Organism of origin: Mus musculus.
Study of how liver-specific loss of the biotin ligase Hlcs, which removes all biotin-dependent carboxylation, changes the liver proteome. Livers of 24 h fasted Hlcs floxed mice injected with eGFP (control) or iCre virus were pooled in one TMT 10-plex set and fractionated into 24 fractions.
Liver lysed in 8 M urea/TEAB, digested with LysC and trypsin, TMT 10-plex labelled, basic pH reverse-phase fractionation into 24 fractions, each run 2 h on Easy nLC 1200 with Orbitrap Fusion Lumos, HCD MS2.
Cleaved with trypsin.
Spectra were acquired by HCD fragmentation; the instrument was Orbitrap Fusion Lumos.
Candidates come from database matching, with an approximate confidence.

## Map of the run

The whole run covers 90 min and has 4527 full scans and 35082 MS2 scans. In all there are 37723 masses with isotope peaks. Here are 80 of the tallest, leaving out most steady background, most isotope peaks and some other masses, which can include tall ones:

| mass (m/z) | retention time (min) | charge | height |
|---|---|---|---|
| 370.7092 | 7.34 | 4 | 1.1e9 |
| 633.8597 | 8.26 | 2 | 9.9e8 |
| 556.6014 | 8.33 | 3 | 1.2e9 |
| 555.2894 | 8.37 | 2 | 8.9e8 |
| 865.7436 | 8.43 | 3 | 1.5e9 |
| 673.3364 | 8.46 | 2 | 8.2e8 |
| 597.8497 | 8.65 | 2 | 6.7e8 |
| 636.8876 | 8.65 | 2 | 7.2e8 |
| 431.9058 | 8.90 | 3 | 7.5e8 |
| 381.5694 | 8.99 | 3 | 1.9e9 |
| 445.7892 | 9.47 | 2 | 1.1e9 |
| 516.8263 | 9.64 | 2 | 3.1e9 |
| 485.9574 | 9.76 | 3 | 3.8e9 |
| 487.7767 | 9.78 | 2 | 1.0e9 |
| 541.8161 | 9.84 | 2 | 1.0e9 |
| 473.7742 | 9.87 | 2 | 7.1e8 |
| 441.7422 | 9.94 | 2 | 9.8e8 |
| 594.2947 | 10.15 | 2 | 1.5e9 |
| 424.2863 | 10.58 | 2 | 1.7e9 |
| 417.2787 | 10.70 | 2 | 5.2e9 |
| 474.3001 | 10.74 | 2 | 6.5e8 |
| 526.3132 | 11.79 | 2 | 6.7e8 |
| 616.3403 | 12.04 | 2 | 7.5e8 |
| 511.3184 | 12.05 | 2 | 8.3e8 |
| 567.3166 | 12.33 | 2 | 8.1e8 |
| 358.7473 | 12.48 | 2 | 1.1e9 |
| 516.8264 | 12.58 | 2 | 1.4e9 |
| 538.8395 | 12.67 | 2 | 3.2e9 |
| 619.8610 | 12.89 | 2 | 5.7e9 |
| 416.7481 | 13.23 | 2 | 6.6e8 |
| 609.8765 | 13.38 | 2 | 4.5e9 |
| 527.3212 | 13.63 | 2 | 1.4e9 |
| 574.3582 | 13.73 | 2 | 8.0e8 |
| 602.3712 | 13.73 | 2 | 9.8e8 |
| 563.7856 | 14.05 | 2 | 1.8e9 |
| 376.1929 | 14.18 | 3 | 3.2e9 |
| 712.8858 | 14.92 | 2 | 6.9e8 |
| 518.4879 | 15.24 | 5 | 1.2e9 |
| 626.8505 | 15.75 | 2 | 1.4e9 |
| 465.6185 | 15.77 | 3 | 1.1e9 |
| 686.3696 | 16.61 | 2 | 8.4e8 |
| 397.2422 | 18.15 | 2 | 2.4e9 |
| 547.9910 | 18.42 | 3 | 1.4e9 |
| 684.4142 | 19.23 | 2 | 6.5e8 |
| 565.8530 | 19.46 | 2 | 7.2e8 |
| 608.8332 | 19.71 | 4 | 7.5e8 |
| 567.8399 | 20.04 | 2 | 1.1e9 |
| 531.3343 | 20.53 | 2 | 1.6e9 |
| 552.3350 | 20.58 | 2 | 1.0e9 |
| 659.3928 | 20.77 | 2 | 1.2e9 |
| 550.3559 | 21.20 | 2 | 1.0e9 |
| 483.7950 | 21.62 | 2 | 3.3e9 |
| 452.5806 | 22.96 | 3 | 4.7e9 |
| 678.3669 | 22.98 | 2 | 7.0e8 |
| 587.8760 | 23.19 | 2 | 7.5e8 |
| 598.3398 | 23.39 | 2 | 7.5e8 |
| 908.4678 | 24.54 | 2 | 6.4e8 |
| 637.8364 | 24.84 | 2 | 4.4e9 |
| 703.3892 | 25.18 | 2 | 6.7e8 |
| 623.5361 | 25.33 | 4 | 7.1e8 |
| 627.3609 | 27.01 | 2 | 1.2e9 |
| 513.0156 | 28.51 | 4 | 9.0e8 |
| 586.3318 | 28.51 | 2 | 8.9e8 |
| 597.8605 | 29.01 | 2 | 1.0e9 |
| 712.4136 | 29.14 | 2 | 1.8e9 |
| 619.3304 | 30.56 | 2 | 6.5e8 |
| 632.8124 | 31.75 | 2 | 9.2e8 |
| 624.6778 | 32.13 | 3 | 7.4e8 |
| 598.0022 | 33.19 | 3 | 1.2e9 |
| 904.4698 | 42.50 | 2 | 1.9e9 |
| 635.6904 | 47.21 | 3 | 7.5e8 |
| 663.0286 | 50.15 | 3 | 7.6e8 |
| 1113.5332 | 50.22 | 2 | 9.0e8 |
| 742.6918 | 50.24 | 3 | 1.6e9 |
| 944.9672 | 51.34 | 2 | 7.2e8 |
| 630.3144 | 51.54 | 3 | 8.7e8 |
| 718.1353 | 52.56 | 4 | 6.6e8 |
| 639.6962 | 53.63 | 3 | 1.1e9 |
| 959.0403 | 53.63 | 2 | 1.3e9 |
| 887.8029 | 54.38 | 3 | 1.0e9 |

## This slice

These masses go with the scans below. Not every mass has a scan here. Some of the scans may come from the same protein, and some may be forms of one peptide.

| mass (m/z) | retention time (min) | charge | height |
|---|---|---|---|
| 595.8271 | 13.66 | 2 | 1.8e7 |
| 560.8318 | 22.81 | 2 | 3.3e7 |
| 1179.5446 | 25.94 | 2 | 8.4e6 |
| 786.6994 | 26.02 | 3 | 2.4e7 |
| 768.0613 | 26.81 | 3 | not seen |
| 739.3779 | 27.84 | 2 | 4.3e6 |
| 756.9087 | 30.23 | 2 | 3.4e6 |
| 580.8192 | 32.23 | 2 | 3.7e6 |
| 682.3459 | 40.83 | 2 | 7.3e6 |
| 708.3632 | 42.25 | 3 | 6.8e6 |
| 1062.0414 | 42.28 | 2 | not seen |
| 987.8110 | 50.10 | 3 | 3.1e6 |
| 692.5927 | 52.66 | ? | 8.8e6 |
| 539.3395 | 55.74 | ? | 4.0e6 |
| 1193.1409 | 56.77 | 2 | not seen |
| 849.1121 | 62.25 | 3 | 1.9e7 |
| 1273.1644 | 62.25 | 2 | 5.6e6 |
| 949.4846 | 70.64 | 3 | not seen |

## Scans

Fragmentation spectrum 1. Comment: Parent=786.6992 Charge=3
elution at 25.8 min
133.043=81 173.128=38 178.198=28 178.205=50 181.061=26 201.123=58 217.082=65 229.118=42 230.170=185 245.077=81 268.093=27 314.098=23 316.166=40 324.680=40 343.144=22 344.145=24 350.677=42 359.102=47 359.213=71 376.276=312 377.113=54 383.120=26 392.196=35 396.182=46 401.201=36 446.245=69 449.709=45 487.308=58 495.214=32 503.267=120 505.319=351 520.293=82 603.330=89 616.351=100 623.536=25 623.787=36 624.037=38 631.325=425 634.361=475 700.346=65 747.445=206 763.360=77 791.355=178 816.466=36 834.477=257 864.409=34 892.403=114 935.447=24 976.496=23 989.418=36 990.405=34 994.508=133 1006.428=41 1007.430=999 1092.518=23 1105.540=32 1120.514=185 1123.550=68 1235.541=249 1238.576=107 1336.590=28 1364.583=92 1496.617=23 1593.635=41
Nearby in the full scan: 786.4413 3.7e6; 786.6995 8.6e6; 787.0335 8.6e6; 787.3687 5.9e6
Best candidate: [TMT6plex]-ESGQC[Carbamidomethyl]TDIDEC[Carbamidomethyl]SLEEK[TMT6plex] - 99%
From: Protein disulfide isomerase Creld2 (Creld2, Q9CYA0)
Explained peaks:
- 133.043: immonium C(cam)
- 173.128: internal SL-CO
- 201.123: internal SL
- 217.082: internal TD
- 229.118: internal DI
- 230.170: whole tag
- 245.077: internal DE
- 344.145: internal DID
- 359.102: internal C[Carbamidomethyl]TD-H2O
- 359.213: b1
- 376.276: y1
- 377.113: internal C[Carbamidomethyl]TD
- 446.245: b2
- 487.308: y2-H2O
- 503.267: b3
- 505.319: y2
- 603.330: a4
- 616.351: y3-H2O
- 631.325: b4
- 634.361: y3
- 747.445: y4
- 763.360: a5
- 791.355: b5
- 816.466: y5-H2O
- 834.477: y5
- 864.409: a6
- 892.403: b6
- 976.496: y6-H2O
- 989.418: b7-H2O
- 990.405: b7-NH3
- 994.508: y6
- 1007.430: b7
- 1092.518: a8
- 1105.540: y7-H2O
- 1120.514: b8
- 1123.550: y7
- 1235.541: b9
- 1238.576: y8
- 1336.590: a10
- 1364.583: b10
- 1593.635: b12-H2O

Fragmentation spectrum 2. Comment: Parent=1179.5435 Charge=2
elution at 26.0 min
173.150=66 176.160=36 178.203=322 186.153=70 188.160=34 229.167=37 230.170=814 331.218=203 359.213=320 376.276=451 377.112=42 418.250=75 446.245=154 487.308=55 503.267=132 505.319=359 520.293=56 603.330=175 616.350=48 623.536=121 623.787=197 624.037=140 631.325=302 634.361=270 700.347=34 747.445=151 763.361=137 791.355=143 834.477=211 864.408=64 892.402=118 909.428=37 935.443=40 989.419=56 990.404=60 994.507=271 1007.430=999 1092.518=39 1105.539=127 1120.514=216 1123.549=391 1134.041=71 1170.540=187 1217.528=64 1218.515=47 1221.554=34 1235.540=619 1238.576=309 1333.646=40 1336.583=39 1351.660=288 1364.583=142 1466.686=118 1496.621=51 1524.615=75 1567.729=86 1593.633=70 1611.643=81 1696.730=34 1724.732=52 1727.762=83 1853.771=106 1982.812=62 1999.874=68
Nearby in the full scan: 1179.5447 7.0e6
The same neutral mass as scan 1, in a different charge state and at about the same time. The peaks in common include scan 1's y1, y2, y3, y4, y5, y6, y7 and y8.
Best candidate: [TMT6plex]-ESGQC[Carbamidomethyl]TDIDEC[Carbamidomethyl]SLEEK[TMT6plex] - 99%
From: Protein disulfide isomerase Creld2 (Creld2, Q9CYA0)
Explained peaks:
- 230.170: whole tag
- 331.218: a1
- 359.213: b1
- 376.276: y1
- 377.112: internal C[Carbamidomethyl]TD
- 418.250: a2
- 446.245: b2
- 487.308: y2-H2O
- 503.267: b3
- 505.319: y2
- 603.330: a4
- 616.350: y3-H2O
- 631.325: b4
- 634.361: y3
- 747.445: y4
- 763.361: a5
- 791.355: b5
- 834.477: y5
- 864.408: a6
- 892.402: b6
- 989.419: b7-H2O
- 990.404: b7-NH3
- 994.507: y6
- 1007.430: b7
- 1092.518: a8
- 1105.539: y7-H2O
- 1120.514: b8
- 1123.549: y7
- 1170.540: precursor-H2O++
- 1217.528: b9-H2O
- 1218.515: b9-NH3
- 1221.554: y8-NH3
- 1235.540: b9
- 1238.576: y8
- 1333.646: y9-H2O
- 1336.583: a10
- 1351.660: y9
- 1364.583: b10
- 1466.686: y10
- 1496.621: a11
- 1524.615: b11
- 1567.729: y11
- 1593.633: b12-H2O
- 1611.643: b12
- 1696.730: a13
- 1724.732: b13
- 1727.762: y12
- 1853.771: b14
- 1982.812: b15
- 1999.874: y15

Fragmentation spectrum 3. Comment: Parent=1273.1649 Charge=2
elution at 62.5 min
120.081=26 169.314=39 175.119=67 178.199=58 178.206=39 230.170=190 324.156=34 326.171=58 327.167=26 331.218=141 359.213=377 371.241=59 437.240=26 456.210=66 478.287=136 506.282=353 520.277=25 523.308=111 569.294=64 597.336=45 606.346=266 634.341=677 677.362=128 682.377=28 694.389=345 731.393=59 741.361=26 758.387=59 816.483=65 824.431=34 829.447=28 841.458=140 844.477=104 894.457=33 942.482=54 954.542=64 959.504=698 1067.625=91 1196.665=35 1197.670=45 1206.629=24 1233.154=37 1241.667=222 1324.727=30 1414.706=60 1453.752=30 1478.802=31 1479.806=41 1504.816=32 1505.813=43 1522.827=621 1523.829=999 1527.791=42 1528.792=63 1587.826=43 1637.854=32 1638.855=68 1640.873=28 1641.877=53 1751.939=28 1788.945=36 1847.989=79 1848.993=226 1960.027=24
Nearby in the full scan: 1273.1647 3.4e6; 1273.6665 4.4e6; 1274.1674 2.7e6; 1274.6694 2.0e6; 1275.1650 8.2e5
Best candidate: [TMT6plex]-EFQPLDPTQELIFPPELM[Oxidation]R - 99%
From: Aldehyde oxidase 3 (Aox3, G3X982)
Explained peaks:
- 120.081: immonium F
- 175.119: y1
- 230.170: whole tag
- 324.156: internal PPE
- 326.171: internal PLD
- 327.167: internal PTQ
- 331.218: a1
- 359.213: b1
- 371.241: y3-CH4SO
- 437.240: internal PPEL
- 456.210: internal PTQE
- 478.287: a2
- 506.282: b2
- 569.294: internal PTQEL
- 597.336: y5-CH4SO
- 606.346: a3
- 634.341: b3
- 682.377: internal PTQELI
- 694.389: y6-CH4SO
- 731.393: b4
- 741.361: y6-NH3
- 758.387: y6
- 816.483: a5
- 841.458: y7-CH4SO
- 844.477: b5
- 942.482: b6-NH3
- 954.542: y8-CH4SO
- 959.504: b6
- 1067.625: y9-CH4SO
- 1196.665: y10-CH4SO
- 1197.670: y10-CH4SO M+1
- 1324.727: y11-CH4SO
- 1414.706: b10
- 1522.827: y13-CH4SO
- 1523.829: y13-CH4SO M+1
- 1527.791: b11
- 1528.792: b11 M+1
- 1637.854: y14-CH4SO
- 1640.873: b12
- 1641.877: b12 M+1
- 1847.989: y16-CH4SO

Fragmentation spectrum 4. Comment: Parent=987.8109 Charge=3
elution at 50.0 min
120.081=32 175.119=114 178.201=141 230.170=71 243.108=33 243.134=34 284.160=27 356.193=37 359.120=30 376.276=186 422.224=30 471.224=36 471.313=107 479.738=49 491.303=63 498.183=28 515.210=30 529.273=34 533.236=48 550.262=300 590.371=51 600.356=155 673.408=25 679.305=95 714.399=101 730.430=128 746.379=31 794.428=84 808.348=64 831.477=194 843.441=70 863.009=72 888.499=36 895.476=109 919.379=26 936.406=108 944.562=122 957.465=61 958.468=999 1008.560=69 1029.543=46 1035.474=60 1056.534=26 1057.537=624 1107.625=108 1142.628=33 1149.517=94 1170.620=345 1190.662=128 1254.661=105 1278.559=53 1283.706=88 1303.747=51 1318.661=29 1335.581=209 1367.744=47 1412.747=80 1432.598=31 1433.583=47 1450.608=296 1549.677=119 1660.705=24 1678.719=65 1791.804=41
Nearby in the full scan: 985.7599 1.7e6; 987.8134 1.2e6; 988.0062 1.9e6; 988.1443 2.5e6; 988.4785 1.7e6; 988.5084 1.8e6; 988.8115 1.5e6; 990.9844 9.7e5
Best candidate: [TMT6plex]-AGLENEDVIIEVN[Deamidated]GENVQEEPYDR - 99%
From: Na(+)/H(+) exchange regulatory cofactor NHE-RF3 (Pdzk1, Q9JIL4)
Explained peaks:
- 175.119: y1
- 230.170: whole tag
- 243.134: internal LE
- 359.120: internal NED
- 471.313: b3
- 533.236: y4-NH3
- 550.262: y4
- 600.356: b4
- 679.305: y5
- 714.399: b5
- 808.348: y6
- 843.441: b6
- 919.379: y7-NH3
- 936.406: y7
- 958.468: b7
- 1029.543: a8
- 1035.474: y8
- 1057.537: b8
- 1142.628: a9
- 1149.517: y9
- 1170.620: b9
- 1278.559: y10
- 1283.706: b10
- 1335.581: y11
- 1412.747: b11
- 1432.598: y12-H2O
- 1433.583: y12-NH3
- 1450.608: y12
- 1549.677: y13
- 1660.705: y14-H2O
- 1678.719: y14
- 1791.804: y15

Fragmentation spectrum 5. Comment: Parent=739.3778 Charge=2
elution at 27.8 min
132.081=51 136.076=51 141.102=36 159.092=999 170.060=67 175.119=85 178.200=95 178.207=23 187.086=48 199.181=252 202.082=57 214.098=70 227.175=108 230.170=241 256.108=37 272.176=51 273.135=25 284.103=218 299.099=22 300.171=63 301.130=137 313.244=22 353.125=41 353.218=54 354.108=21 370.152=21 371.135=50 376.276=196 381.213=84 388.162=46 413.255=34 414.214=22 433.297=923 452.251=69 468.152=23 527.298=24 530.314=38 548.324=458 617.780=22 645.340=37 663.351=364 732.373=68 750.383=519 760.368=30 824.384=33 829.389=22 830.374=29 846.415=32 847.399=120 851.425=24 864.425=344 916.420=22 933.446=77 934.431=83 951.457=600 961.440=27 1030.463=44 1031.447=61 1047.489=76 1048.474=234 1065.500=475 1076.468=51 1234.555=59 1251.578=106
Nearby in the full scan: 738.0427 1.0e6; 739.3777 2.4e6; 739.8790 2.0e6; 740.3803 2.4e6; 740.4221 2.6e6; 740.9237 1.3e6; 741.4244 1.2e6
Best candidate: LLWNSNSDDGK[TMT6plex] - 99%
From: Ribosome-releasing factor 2, mitochondrial (Gfm2, Q8R2Q4)
Explained peaks:
- 159.092: immonium W
- 199.181: a2
- 202.082: internal NS
- 227.175: b2
- 230.170: whole tag
- 272.176: internal LW-CO
- 273.135: internal WN-CO
- 300.171: internal LW
- 301.130: internal WN
- 370.152: internal WNS-H2O
- 376.276: y1
- 388.162: internal WNS
- 413.255: b3
- 414.214: internal LWN
- 433.297: y2
- 527.298: b4
- 530.314: y3-H2O
- 548.324: y3
- 617.780: y9-NH3++
- 645.340: y4-H2O
- 663.351: y4
- 732.373: y5-H2O
- 750.383: y5
- 846.415: y6-H2O
- 847.399: y6-NH3
- 864.425: y6
- 933.446: y7-H2O
- 934.431: y7-NH3
- 951.457: y7
- 1047.489: y8-H2O
- 1048.474: y8-NH3
- 1065.500: y8
- 1234.555: y9-NH3
- 1251.578: y9

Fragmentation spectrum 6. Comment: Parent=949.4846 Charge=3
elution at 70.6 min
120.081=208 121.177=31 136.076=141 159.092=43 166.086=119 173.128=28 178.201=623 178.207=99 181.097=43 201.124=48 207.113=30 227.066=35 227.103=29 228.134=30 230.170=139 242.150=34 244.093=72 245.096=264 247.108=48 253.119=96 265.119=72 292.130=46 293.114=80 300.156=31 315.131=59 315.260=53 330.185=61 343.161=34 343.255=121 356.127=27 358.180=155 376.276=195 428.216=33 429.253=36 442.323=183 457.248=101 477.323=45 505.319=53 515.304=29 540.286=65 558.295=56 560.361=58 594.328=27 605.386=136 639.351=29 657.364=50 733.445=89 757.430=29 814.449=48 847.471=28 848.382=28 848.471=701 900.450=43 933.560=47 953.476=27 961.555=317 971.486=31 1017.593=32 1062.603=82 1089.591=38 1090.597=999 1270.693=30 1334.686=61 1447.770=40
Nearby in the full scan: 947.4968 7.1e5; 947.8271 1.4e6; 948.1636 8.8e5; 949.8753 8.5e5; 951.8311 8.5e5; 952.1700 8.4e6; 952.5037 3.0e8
Best candidate: [TMT6plex]-IVYQDIEPM[Oxidation]IVTVQDALQYESF - 98%
From: Aldehyde oxidase 3 (Aox3, G3X982)
Explained peaks:
- 120.081: immonium F
- 136.076: immonium Y
- 166.086: y1
- 173.128: internal VT-CO
- 201.124: internal VT
- 227.103: internal EP
- 228.134: internal VQ
- 230.170: whole tag
- 242.150: internal LQ
- 244.093: internal QD
- 245.096: internal PM[Oxidation]
- 253.119: y2
- 265.119: internal YE-CO
- 292.130: internal YQ
- 293.114: internal YE
- 300.156: internal DAL
- 315.131: internal QDA
- 315.260: a1
- 343.161: internal VQD
- 343.255: b1
- 358.180: internal PM[Oxidation]I
- 428.216: internal QDAL
- 442.323: b2
- 457.248: internal PM[Oxidation]IV
- 558.295: internal PM[Oxidation]IVT
- 605.386: b3
- 657.364: internal PM[Oxidation]IVTV
- 733.445: b4
- 848.471: b5
- 933.560: a6
- 961.555: b6
- 1062.603: a7
- 1090.597: b7
- 1270.693: b9-CH4SO
- 1334.686: b9
- 1447.770: b10

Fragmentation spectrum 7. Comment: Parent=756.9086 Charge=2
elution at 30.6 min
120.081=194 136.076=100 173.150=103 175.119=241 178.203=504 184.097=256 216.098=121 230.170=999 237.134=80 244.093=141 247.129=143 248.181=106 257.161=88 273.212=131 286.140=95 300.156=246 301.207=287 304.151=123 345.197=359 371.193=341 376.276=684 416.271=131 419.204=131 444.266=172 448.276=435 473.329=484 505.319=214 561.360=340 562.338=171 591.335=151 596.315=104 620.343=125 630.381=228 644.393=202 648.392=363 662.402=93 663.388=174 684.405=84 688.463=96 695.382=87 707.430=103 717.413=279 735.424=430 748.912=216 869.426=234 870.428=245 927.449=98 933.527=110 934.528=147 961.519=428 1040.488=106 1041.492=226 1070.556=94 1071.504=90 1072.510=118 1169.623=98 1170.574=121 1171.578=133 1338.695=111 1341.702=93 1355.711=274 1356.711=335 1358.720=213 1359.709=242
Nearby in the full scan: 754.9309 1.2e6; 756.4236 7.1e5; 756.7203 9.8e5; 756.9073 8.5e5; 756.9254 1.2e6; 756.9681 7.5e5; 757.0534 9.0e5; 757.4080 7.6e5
Best candidate: [TMT6plex]-DVFYDGNPK[TMT6plex] - 99%
From: Protein adenylyltransferase SelO, mitochondrial (Selenoo, Q9DBC0)
Explained peaks:
- 120.081: immonium F
- 136.076: immonium Y
- 230.170: whole tag
- 345.197: b1
- 376.276: y1
- 416.271: a2
- 444.266: b2
- 473.329: y2
- 591.335: b3
- 644.393: y4
- 869.426: b5
- 870.428: b5 M+1
- 1040.488: b7

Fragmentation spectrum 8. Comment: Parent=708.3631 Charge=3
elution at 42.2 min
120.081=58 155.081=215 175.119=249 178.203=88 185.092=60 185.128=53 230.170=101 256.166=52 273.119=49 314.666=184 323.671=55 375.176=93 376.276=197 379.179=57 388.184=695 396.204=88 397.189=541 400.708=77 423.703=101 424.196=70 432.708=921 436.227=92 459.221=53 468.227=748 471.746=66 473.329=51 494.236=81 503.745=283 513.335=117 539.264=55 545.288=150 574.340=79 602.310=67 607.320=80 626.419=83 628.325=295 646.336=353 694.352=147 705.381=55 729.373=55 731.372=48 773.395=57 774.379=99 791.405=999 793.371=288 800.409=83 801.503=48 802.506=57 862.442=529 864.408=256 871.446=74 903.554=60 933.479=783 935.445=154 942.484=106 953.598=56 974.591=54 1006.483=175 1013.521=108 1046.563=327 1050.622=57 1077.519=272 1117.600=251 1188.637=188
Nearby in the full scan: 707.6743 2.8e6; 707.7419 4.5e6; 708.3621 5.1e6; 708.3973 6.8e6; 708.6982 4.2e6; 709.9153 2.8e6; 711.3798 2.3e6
Best candidate: [TMT6plex]-NSNTM[Oxidation]AAAALAAPSLGFDR - 99%
From: Aspartate dehydrogenase domain-containing protein (Aspdh, Q9DCQ2)
Explained peaks:
- 120.081: immonium F
- 175.119: y1
- 185.092: internal PS
- 185.128: internal AL
- 230.170: whole tag
- 256.166: internal AAL
- 273.119: y2-NH3
- 396.204: y7++
- 494.236: y4
- 545.288: b3
- 607.320: y5
- 628.325: b4-H2O
- 646.336: b4
- 694.352: y6
- 729.373: b5-CH4SO
- 773.395: y7-H2O
- 774.379: y7-NH3
- 791.405: y7
- 793.371: b5
- 800.409: b6-CH4SO
- 862.442: y8
- 864.408: b6
- 871.446: b7-CH4SO
- 933.479: y9
- 935.445: b7
- 942.484: b8-CH4SO
- 1006.483: b8
- 1013.521: b9-CH4SO
- 1046.563: y10
- 1077.519: b9
- 1117.600: y11
- 1188.637: y12

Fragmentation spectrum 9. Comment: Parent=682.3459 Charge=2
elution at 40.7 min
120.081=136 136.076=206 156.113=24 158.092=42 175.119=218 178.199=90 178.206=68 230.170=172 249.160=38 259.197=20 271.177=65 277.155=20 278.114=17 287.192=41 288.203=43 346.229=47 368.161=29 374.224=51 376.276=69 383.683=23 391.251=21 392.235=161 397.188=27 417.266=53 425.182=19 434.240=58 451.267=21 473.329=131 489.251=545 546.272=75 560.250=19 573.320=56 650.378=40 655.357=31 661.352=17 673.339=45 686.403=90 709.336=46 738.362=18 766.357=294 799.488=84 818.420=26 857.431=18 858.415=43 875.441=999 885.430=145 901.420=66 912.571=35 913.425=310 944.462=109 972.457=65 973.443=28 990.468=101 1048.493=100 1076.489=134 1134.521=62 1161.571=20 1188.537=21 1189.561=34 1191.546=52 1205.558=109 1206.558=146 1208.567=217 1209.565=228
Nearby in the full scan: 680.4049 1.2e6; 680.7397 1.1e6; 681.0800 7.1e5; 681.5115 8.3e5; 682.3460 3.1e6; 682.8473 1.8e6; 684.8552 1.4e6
Best candidate: [TMT6plex]-GSN[Deamidated]GYGFYLR - 99%
From: Na(+)/H(+) exchange regulatory cofactor NHE-RF3 (Pdzk1, Q9JIL4)
Explained peaks:
- 120.081: immonium F
- 136.076: immonium Y
- 158.092: y1-NH3
- 175.119: y1
- 230.170: whole tag
- 249.160: internal YL-CO
- 259.197: a1
- 271.177: y2-NH3
- 277.155: internal YL
- 278.114: internal GYG
- 287.192: b1
- 288.203: y2
- 346.229: a2
- 368.161: internal YGF
- 374.224: b2
- 425.182: internal GYGF
- 434.240: y3-NH3
- 451.267: y3
- 489.251: b3
- 546.272: b4
- 655.357: y5
- 673.339: precursor-H2O++
- 709.336: b5
- 738.362: a6
- 766.357: b6
- 818.420: y6
- 858.415: y7-NH3
- 875.441: y7
- 885.430: a7
- 913.425: b7
- 973.443: y8-NH3
- 990.468: y8
- 1048.493: a8
- 1076.489: b8

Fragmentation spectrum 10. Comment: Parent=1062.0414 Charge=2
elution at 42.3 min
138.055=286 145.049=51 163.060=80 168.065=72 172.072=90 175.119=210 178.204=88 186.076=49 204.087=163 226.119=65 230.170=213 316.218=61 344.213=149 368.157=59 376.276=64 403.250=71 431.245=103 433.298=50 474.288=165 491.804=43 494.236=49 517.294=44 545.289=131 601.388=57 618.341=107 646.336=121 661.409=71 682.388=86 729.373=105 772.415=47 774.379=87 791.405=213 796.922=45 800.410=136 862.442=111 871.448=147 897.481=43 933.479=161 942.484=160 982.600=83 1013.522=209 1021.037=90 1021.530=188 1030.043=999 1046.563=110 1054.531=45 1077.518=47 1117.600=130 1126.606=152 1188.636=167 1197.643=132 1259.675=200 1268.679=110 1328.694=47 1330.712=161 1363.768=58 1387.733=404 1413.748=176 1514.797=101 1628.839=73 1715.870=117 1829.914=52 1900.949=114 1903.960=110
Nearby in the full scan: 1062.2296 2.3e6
The same neutral mass as scan 8, in a different charge state and at about the same time. Recurring here: scan 8's y1, y4, y7, y8, y9, y10, y11 and y12.
Best candidate: [TMT6plex]-NSNTM[Oxidation]AAAALAAPSLGFDR - 99%
From: Aspartate dehydrogenase domain-containing protein (Aspdh, Q9DCQ2)
Explained peaks:
- 175.119: y1
- 230.170: whole tag
- 316.218: a1
- 344.213: b1
- 403.250: a2
- 431.245: b2
- 494.236: y4
- 517.294: a3
- 545.289: b3
- 618.341: a4
- 646.336: b4
- 729.373: b5-CH4SO
- 774.379: y7-NH3
- 791.405: y7
- 800.410: b6-CH4SO
- 862.442: y8
- 871.448: b7-CH4SO
- 933.479: y9
- 942.484: b8-CH4SO
- 1013.522: b9-CH4SO
- 1030.043: precursor-CH4SO++
- 1046.563: y10
- 1077.518: b9
- 1117.600: y11
- 1126.606: b10-CH4SO
- 1188.636: y12
- 1197.643: b11-CH4SO
- 1259.675: y13
- 1268.679: b12-CH4SO
- 1330.712: y14
- 1413.748: y15-CH4SO
- 1514.797: y16-CH4SO
- 1628.839: y17-CH4SO
- 1715.870: y18-CH4SO

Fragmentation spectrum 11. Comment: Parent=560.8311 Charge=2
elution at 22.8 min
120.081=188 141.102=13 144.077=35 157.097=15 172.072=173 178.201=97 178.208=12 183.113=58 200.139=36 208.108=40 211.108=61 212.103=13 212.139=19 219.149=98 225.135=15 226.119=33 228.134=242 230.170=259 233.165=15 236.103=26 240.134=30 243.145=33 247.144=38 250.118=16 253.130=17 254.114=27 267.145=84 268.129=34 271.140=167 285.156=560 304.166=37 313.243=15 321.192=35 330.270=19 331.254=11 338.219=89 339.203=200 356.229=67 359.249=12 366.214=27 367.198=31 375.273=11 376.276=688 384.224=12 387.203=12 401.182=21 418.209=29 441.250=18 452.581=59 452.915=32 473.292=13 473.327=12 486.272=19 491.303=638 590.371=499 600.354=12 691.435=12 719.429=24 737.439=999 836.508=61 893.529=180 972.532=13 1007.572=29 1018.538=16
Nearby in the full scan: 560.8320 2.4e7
Best candidate: INGVFVDK[TMT6plex] - 99%
From: Na(+)/H(+) exchange regulatory cofactor NHE-RF3 (Pdzk1, Q9JIL4)
Explained peaks:
- 120.081: immonium F
- 144.077: internal NG-CO
- 157.097: internal GV
- 172.072: internal NG
- 200.139: a2
- 211.108: b2-NH3
- 219.149: internal VF-CO
- 228.134: b2
- 230.170: whole tag
- 247.144: internal VF
- 267.145: b3-H2O
- 268.129: b3-NH3
- 271.140: internal NGV
- 285.156: b3
- 304.166: internal GVF
- 356.229: a4
- 359.249: y1-NH3
- 366.214: b4-H2O
- 367.198: b4-NH3
- 376.276: y1
- 384.224: b4
- 418.209: internal NGVF
- 473.292: y2-H2O
- 491.303: y2
- 590.371: y3
- 719.429: y4-H2O
- 737.439: y4
- 836.508: y5
- 893.529: y6
- 1007.572: y7

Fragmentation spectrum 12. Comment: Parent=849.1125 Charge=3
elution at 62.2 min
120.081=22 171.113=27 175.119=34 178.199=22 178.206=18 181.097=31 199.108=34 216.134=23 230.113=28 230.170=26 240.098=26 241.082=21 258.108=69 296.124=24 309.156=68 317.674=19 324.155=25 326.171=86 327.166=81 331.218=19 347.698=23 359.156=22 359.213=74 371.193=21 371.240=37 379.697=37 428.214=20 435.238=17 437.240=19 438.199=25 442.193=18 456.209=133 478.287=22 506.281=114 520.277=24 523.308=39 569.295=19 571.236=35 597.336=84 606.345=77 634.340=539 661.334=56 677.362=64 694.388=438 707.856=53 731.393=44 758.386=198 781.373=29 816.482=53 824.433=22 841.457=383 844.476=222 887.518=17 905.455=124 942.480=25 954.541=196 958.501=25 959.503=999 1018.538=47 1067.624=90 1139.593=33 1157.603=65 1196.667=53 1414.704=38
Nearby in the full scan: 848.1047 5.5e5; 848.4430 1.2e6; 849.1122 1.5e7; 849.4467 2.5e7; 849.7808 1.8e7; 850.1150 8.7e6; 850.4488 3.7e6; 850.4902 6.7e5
The same neutral mass as scan 3, at another charge and at about the same time. Recurring here: that scan's b2, b3, b4, b5, b6, b10, y1 and y6.
Best candidate: [TMT6plex]-EFQPLDPTQELIFPPELM[Oxidation]R - 99%
From: Aldehyde oxidase 3 (Aox3, G3X982)
Explained peaks:
- 120.081: immonium F
- 171.113: internal PT-CO
- 175.119: y1
- 181.097: internal PT-H2O
- 199.108: internal PT
- 230.113: internal TQ
- 230.170: whole tag
- 240.098: internal QE-H2O
- 258.108: internal QE
- 309.156: internal PTQ-H2O
- 324.155: internal PPE
- 326.171: internal PLD
- 327.166: internal PTQ
- 331.218: a1
- 347.698: y6-CH4SO++
- 359.156: internal TQE
- 359.213: b1
- 371.193: internal QEL
- 371.240: y3-CH4SO
- 379.697: y6++
- 435.238: y3
- 437.240: internal PPEL
- 442.193: internal DPTQ
- 456.209: internal PTQE
- 478.287: a2
- 506.281: b2
- 569.295: internal PTQEL
- 597.336: y5-CH4SO
- 606.345: a3
- 634.340: b3
- 661.334: y5
- 694.388: y6-CH4SO
- 731.393: b4
- 758.386: y6
- 816.482: a5
- 841.457: y7-CH4SO
- 844.476: b5
- 905.455: y7
- 942.480: b6-NH3
- 954.541: y8-CH4SO
- 959.503: b6
- 1018.538: y8
- 1067.624: y9-CH4SO
- 1139.593: b8-H2O
- 1157.603: b8
- 1196.667: y10-CH4SO
- 1414.704: b10

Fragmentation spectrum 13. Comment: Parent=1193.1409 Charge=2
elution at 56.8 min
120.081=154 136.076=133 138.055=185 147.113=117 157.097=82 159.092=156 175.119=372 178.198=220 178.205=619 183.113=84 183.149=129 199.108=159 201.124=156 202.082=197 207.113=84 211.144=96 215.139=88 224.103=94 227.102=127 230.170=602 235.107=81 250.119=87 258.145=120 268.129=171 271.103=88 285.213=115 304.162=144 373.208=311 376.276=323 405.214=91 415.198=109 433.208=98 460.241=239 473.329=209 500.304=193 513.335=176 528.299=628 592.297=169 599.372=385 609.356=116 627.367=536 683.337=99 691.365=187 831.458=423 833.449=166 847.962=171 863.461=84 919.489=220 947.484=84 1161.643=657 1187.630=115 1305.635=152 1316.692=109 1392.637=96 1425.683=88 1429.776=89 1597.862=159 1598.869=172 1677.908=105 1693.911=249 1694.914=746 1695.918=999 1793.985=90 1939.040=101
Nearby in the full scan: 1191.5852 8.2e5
Best candidate: [TMT6plex]-M[Oxidation]AGSVPPALQLQDLTALEER at M+1 - 85%; or [TMT6plex]-M[Oxidation]AGSVPPALQ[Deamidated]LQDLTALEER - 5%
Either deamidation, or the instrument picked a heavier isotope.
From: Aspartate dehydrogenase domain-containing protein (Aspdh, Q9DCQ2)
Explained peaks (best match):
- 175.119: y1
- 230.170: whole tag
- 304.162: y2
- 415.198: y3-H2O
- 433.208: y3
- 528.299: b4-CH4SO
- 592.297: b4
- 627.367: b5-CH4SO
- 691.365: b5
- 831.458: y7
- 1187.630: y10
- 1693.911: y15
- 1694.914: y15 M+1
- 1695.918: y15 M+2

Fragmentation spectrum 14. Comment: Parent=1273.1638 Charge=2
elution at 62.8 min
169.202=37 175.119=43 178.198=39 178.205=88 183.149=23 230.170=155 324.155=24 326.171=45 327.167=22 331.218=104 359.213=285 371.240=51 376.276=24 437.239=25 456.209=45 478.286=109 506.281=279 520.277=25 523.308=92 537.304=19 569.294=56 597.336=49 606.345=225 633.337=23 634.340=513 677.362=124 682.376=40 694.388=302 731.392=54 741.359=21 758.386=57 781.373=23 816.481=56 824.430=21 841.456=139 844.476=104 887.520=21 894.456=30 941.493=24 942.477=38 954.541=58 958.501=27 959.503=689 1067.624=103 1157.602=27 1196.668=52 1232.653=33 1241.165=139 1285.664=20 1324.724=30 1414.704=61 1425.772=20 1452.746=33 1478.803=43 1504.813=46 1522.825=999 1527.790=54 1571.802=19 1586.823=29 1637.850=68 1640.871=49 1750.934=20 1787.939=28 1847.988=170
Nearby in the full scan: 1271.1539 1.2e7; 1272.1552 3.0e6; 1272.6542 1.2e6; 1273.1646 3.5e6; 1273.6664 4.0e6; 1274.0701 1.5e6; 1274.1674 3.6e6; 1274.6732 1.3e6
Same precursor as scan 3 and at about the same time. Recurring here: that scan's b4, b5, b6, b10, b11, b12, y1 and y6.
Best candidate: [TMT6plex]-EFQPLDPTQELIFPPELM[Oxidation]R - 99%
From: Aldehyde oxidase 3 (Aox3, G3X982)
Explained peaks:
- 175.119: y1
- 230.170: whole tag
- 324.155: internal PPE
- 326.171: internal PLD
- 327.167: internal PTQ
- 331.218: a1
- 359.213: b1
- 371.240: y3-CH4SO
- 437.239: internal PPEL
- 456.209: internal PTQE
- 478.286: a2
- 506.281: b2
- 569.294: internal PTQEL
- 597.336: y5-CH4SO
- 606.345: a3
- 634.340: b3
- 682.376: internal PTQELI
- 694.388: y6-CH4SO
- 731.392: b4
- 741.359: y6-NH3
- 758.386: y6
- 816.481: a5
- 841.456: y7-CH4SO
- 844.476: b5
- 941.493: b6-H2O
- 942.477: b6-NH3
- 954.541: y8-CH4SO
- 959.503: b6
- 1067.624: y9-CH4SO
- 1157.602: b8
- 1196.668: y10-CH4SO
- 1241.165: precursor-CH4SO++
- 1285.664: b9
- 1324.724: y11-CH4SO
- 1414.704: b10
- 1425.772: y12-CH4SO
- 1522.825: y13-CH4SO
- 1527.790: b11
- 1586.823: y13
- 1637.850: y14-CH4SO
- 1640.871: b12
- 1750.934: y15-CH4SO
- 1787.939: b13
- 1847.988: y16-CH4SO

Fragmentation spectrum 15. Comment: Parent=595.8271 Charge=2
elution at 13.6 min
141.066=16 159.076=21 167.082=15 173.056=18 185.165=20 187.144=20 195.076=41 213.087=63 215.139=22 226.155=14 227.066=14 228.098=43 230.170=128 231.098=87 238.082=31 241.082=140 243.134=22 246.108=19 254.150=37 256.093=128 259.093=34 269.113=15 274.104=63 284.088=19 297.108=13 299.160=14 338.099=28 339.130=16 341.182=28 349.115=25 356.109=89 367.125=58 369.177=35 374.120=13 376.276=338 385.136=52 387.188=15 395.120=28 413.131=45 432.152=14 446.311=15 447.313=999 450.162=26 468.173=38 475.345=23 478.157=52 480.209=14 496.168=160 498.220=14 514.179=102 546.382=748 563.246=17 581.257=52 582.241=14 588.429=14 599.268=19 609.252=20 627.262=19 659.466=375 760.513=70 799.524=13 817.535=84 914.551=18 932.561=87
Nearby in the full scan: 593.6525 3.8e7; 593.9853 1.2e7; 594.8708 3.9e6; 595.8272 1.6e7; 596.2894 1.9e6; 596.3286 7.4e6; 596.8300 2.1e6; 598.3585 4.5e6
Best candidate: EEDGTLVAK[TMT6plex] - 99%
From: Protein adenylyltransferase SelO, mitochondrial (Selenoo, Q9DBC0)
Explained peaks:
- 141.066: internal GT-H2O
- 159.076: internal GT
- 173.056: internal DG
- 187.144: internal TL-CO
- 215.139: internal TL
- 230.170: whole tag
- 231.098: a2
- 241.082: b2-H2O
- 256.093: internal DGT-H2O
- 259.093: b2
- 274.104: internal DGT
- 356.109: b3-H2O
- 374.120: b3
- 376.276: y1
- 387.188: internal DGTL
- 413.131: b4-H2O
- 447.313: y2
- 514.179: b5-H2O
- 546.382: y3
- 627.262: b6-H2O
- 659.466: y4
- 760.513: y5
- 799.524: y6-H2O
- 817.535: y6
- 914.551: y7-H2O
- 932.561: y7

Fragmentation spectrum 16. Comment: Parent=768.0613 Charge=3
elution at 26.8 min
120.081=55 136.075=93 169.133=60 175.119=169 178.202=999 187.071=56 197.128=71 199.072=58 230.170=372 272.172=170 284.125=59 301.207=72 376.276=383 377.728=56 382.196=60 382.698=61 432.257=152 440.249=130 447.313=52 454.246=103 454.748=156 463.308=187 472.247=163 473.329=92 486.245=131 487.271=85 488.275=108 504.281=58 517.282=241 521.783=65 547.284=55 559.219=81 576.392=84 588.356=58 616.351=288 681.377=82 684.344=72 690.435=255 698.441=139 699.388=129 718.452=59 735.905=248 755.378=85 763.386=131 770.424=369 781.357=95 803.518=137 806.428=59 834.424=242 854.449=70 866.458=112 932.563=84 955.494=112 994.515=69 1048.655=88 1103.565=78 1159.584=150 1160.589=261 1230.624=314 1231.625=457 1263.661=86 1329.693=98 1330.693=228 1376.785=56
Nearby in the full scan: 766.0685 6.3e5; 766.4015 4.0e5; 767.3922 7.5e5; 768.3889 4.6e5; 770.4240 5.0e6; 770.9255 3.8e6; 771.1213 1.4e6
Best candidate: [TMT6plex]-ATDVM[Oxidation]AHVAGFTVAHDVSAR at M+2 - 99%
From: Oxaloacetate tautomerase Fahd2a, mitochondrial (Fahd2a, Q3TC72)
Explained peaks:
- 120.081: immonium F
- 175.119: y1
- 230.170: whole tag
- 301.207: b1
- 432.257: y4
- 486.245: b7++
- 517.282: b3
- 547.284: y5
- 588.356: a4
- 616.351: b4
- 684.344: y6
- 699.388: b5-CH4SO
- 755.378: y7
- 763.386: b5
- 770.424: b6-CH4SO
- 806.428: a6
- 834.424: b6
- 854.449: y8
- 955.494: y9
- 1159.584: y11
- 1160.589: y11 M+1
- 1230.624: y12
- 1231.625: y12 M+1
- 1329.693: y13
- 1330.693: y13 M+1

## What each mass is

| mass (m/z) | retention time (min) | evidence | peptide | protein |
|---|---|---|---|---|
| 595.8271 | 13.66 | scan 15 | EEDGTLVAK[TMT6plex] | Selenoo |
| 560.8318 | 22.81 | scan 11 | INGVFVDK[TMT6plex] | Pdzk1 |
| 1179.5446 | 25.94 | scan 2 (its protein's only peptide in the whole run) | [TMT6plex]-ESGQC[Carbamidomethyl]TDIDEC[Carbamidomethyl]SLEEK[TMT6plex] | Creld2 (rests on one peptide) |
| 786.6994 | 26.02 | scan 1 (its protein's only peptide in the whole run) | [TMT6plex]-ESGQC[Carbamidomethyl]TDIDEC[Carbamidomethyl]SLEEK[TMT6plex] | Creld2 (rests on one peptide) |
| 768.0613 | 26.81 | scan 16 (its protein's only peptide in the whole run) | [TMT6plex]-ATDVM[Oxidation]AHVAGFTVAHDVSAR at M+2 | Fahd2a (rests on one peptide) |
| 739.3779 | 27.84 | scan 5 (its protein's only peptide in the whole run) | LLWNSNSDDGK[TMT6plex] | Gfm2 (rests on one peptide) |
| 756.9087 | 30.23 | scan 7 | [TMT6plex]-DVFYDGNPK[TMT6plex] | Selenoo |
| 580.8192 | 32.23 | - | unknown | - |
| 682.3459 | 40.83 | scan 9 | [TMT6plex]-GSN[Deamidated]GYGFYLR | Pdzk1 |
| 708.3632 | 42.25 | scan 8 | [TMT6plex]-NSNTM[Oxidation]AAAALAAPSLGFDR | Aspdh |
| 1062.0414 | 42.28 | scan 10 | [TMT6plex]-NSNTM[Oxidation]AAAALAAPSLGFDR | Aspdh |
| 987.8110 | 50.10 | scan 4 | [TMT6plex]-AGLENEDVIIEVN[Deamidated]GENVQEEPYDR | Pdzk1 |
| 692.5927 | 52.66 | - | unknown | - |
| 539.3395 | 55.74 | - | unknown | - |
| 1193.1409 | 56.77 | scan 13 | [TMT6plex]-M[Oxidation]AGSVPPALQLQDLTALEER at M+1 | Aspdh |
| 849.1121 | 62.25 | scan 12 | [TMT6plex]-EFQPLDPTQELIFPPELM[Oxidation]R | Aox3 |
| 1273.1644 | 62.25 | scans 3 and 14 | [TMT6plex]-EFQPLDPTQELIFPPELM[Oxidation]R | Aox3 |
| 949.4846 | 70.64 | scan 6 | [TMT6plex]-IVYQDIEPM[Oxidation]IVTVQDALQYESF | Aox3 |

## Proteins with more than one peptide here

- Scans 3, 6, 12 and 14: 2 peptides of Aldehyde oxidase 3 (Aox3, G3X982). These scans cover residues 206-224 and 691-712 of its 1335 residues.
- Scans 4, 9 and 11: 3 peptides of Na(+)/H(+) exchange regulatory cofactor NHE-RF3 (Pdzk1, Q9JIL4). These scans cover residues 58-65, 249-258 and 415-438 of its 519 residues.
- Scans 7 and 15: 2 peptides of Protein adenylyltransferase SelO, mitochondrial (Selenoo, Q9DBC0). These scans cover residues 230-238 and 437-445 of its 667 residues.
- Scans 8, 10 and 13: 2 peptides of Aspartate dehydrogenase domain-containing protein (Aspdh, Q9DCQ2). These scans cover residues 51-70 and 194-212 of its 287 residues.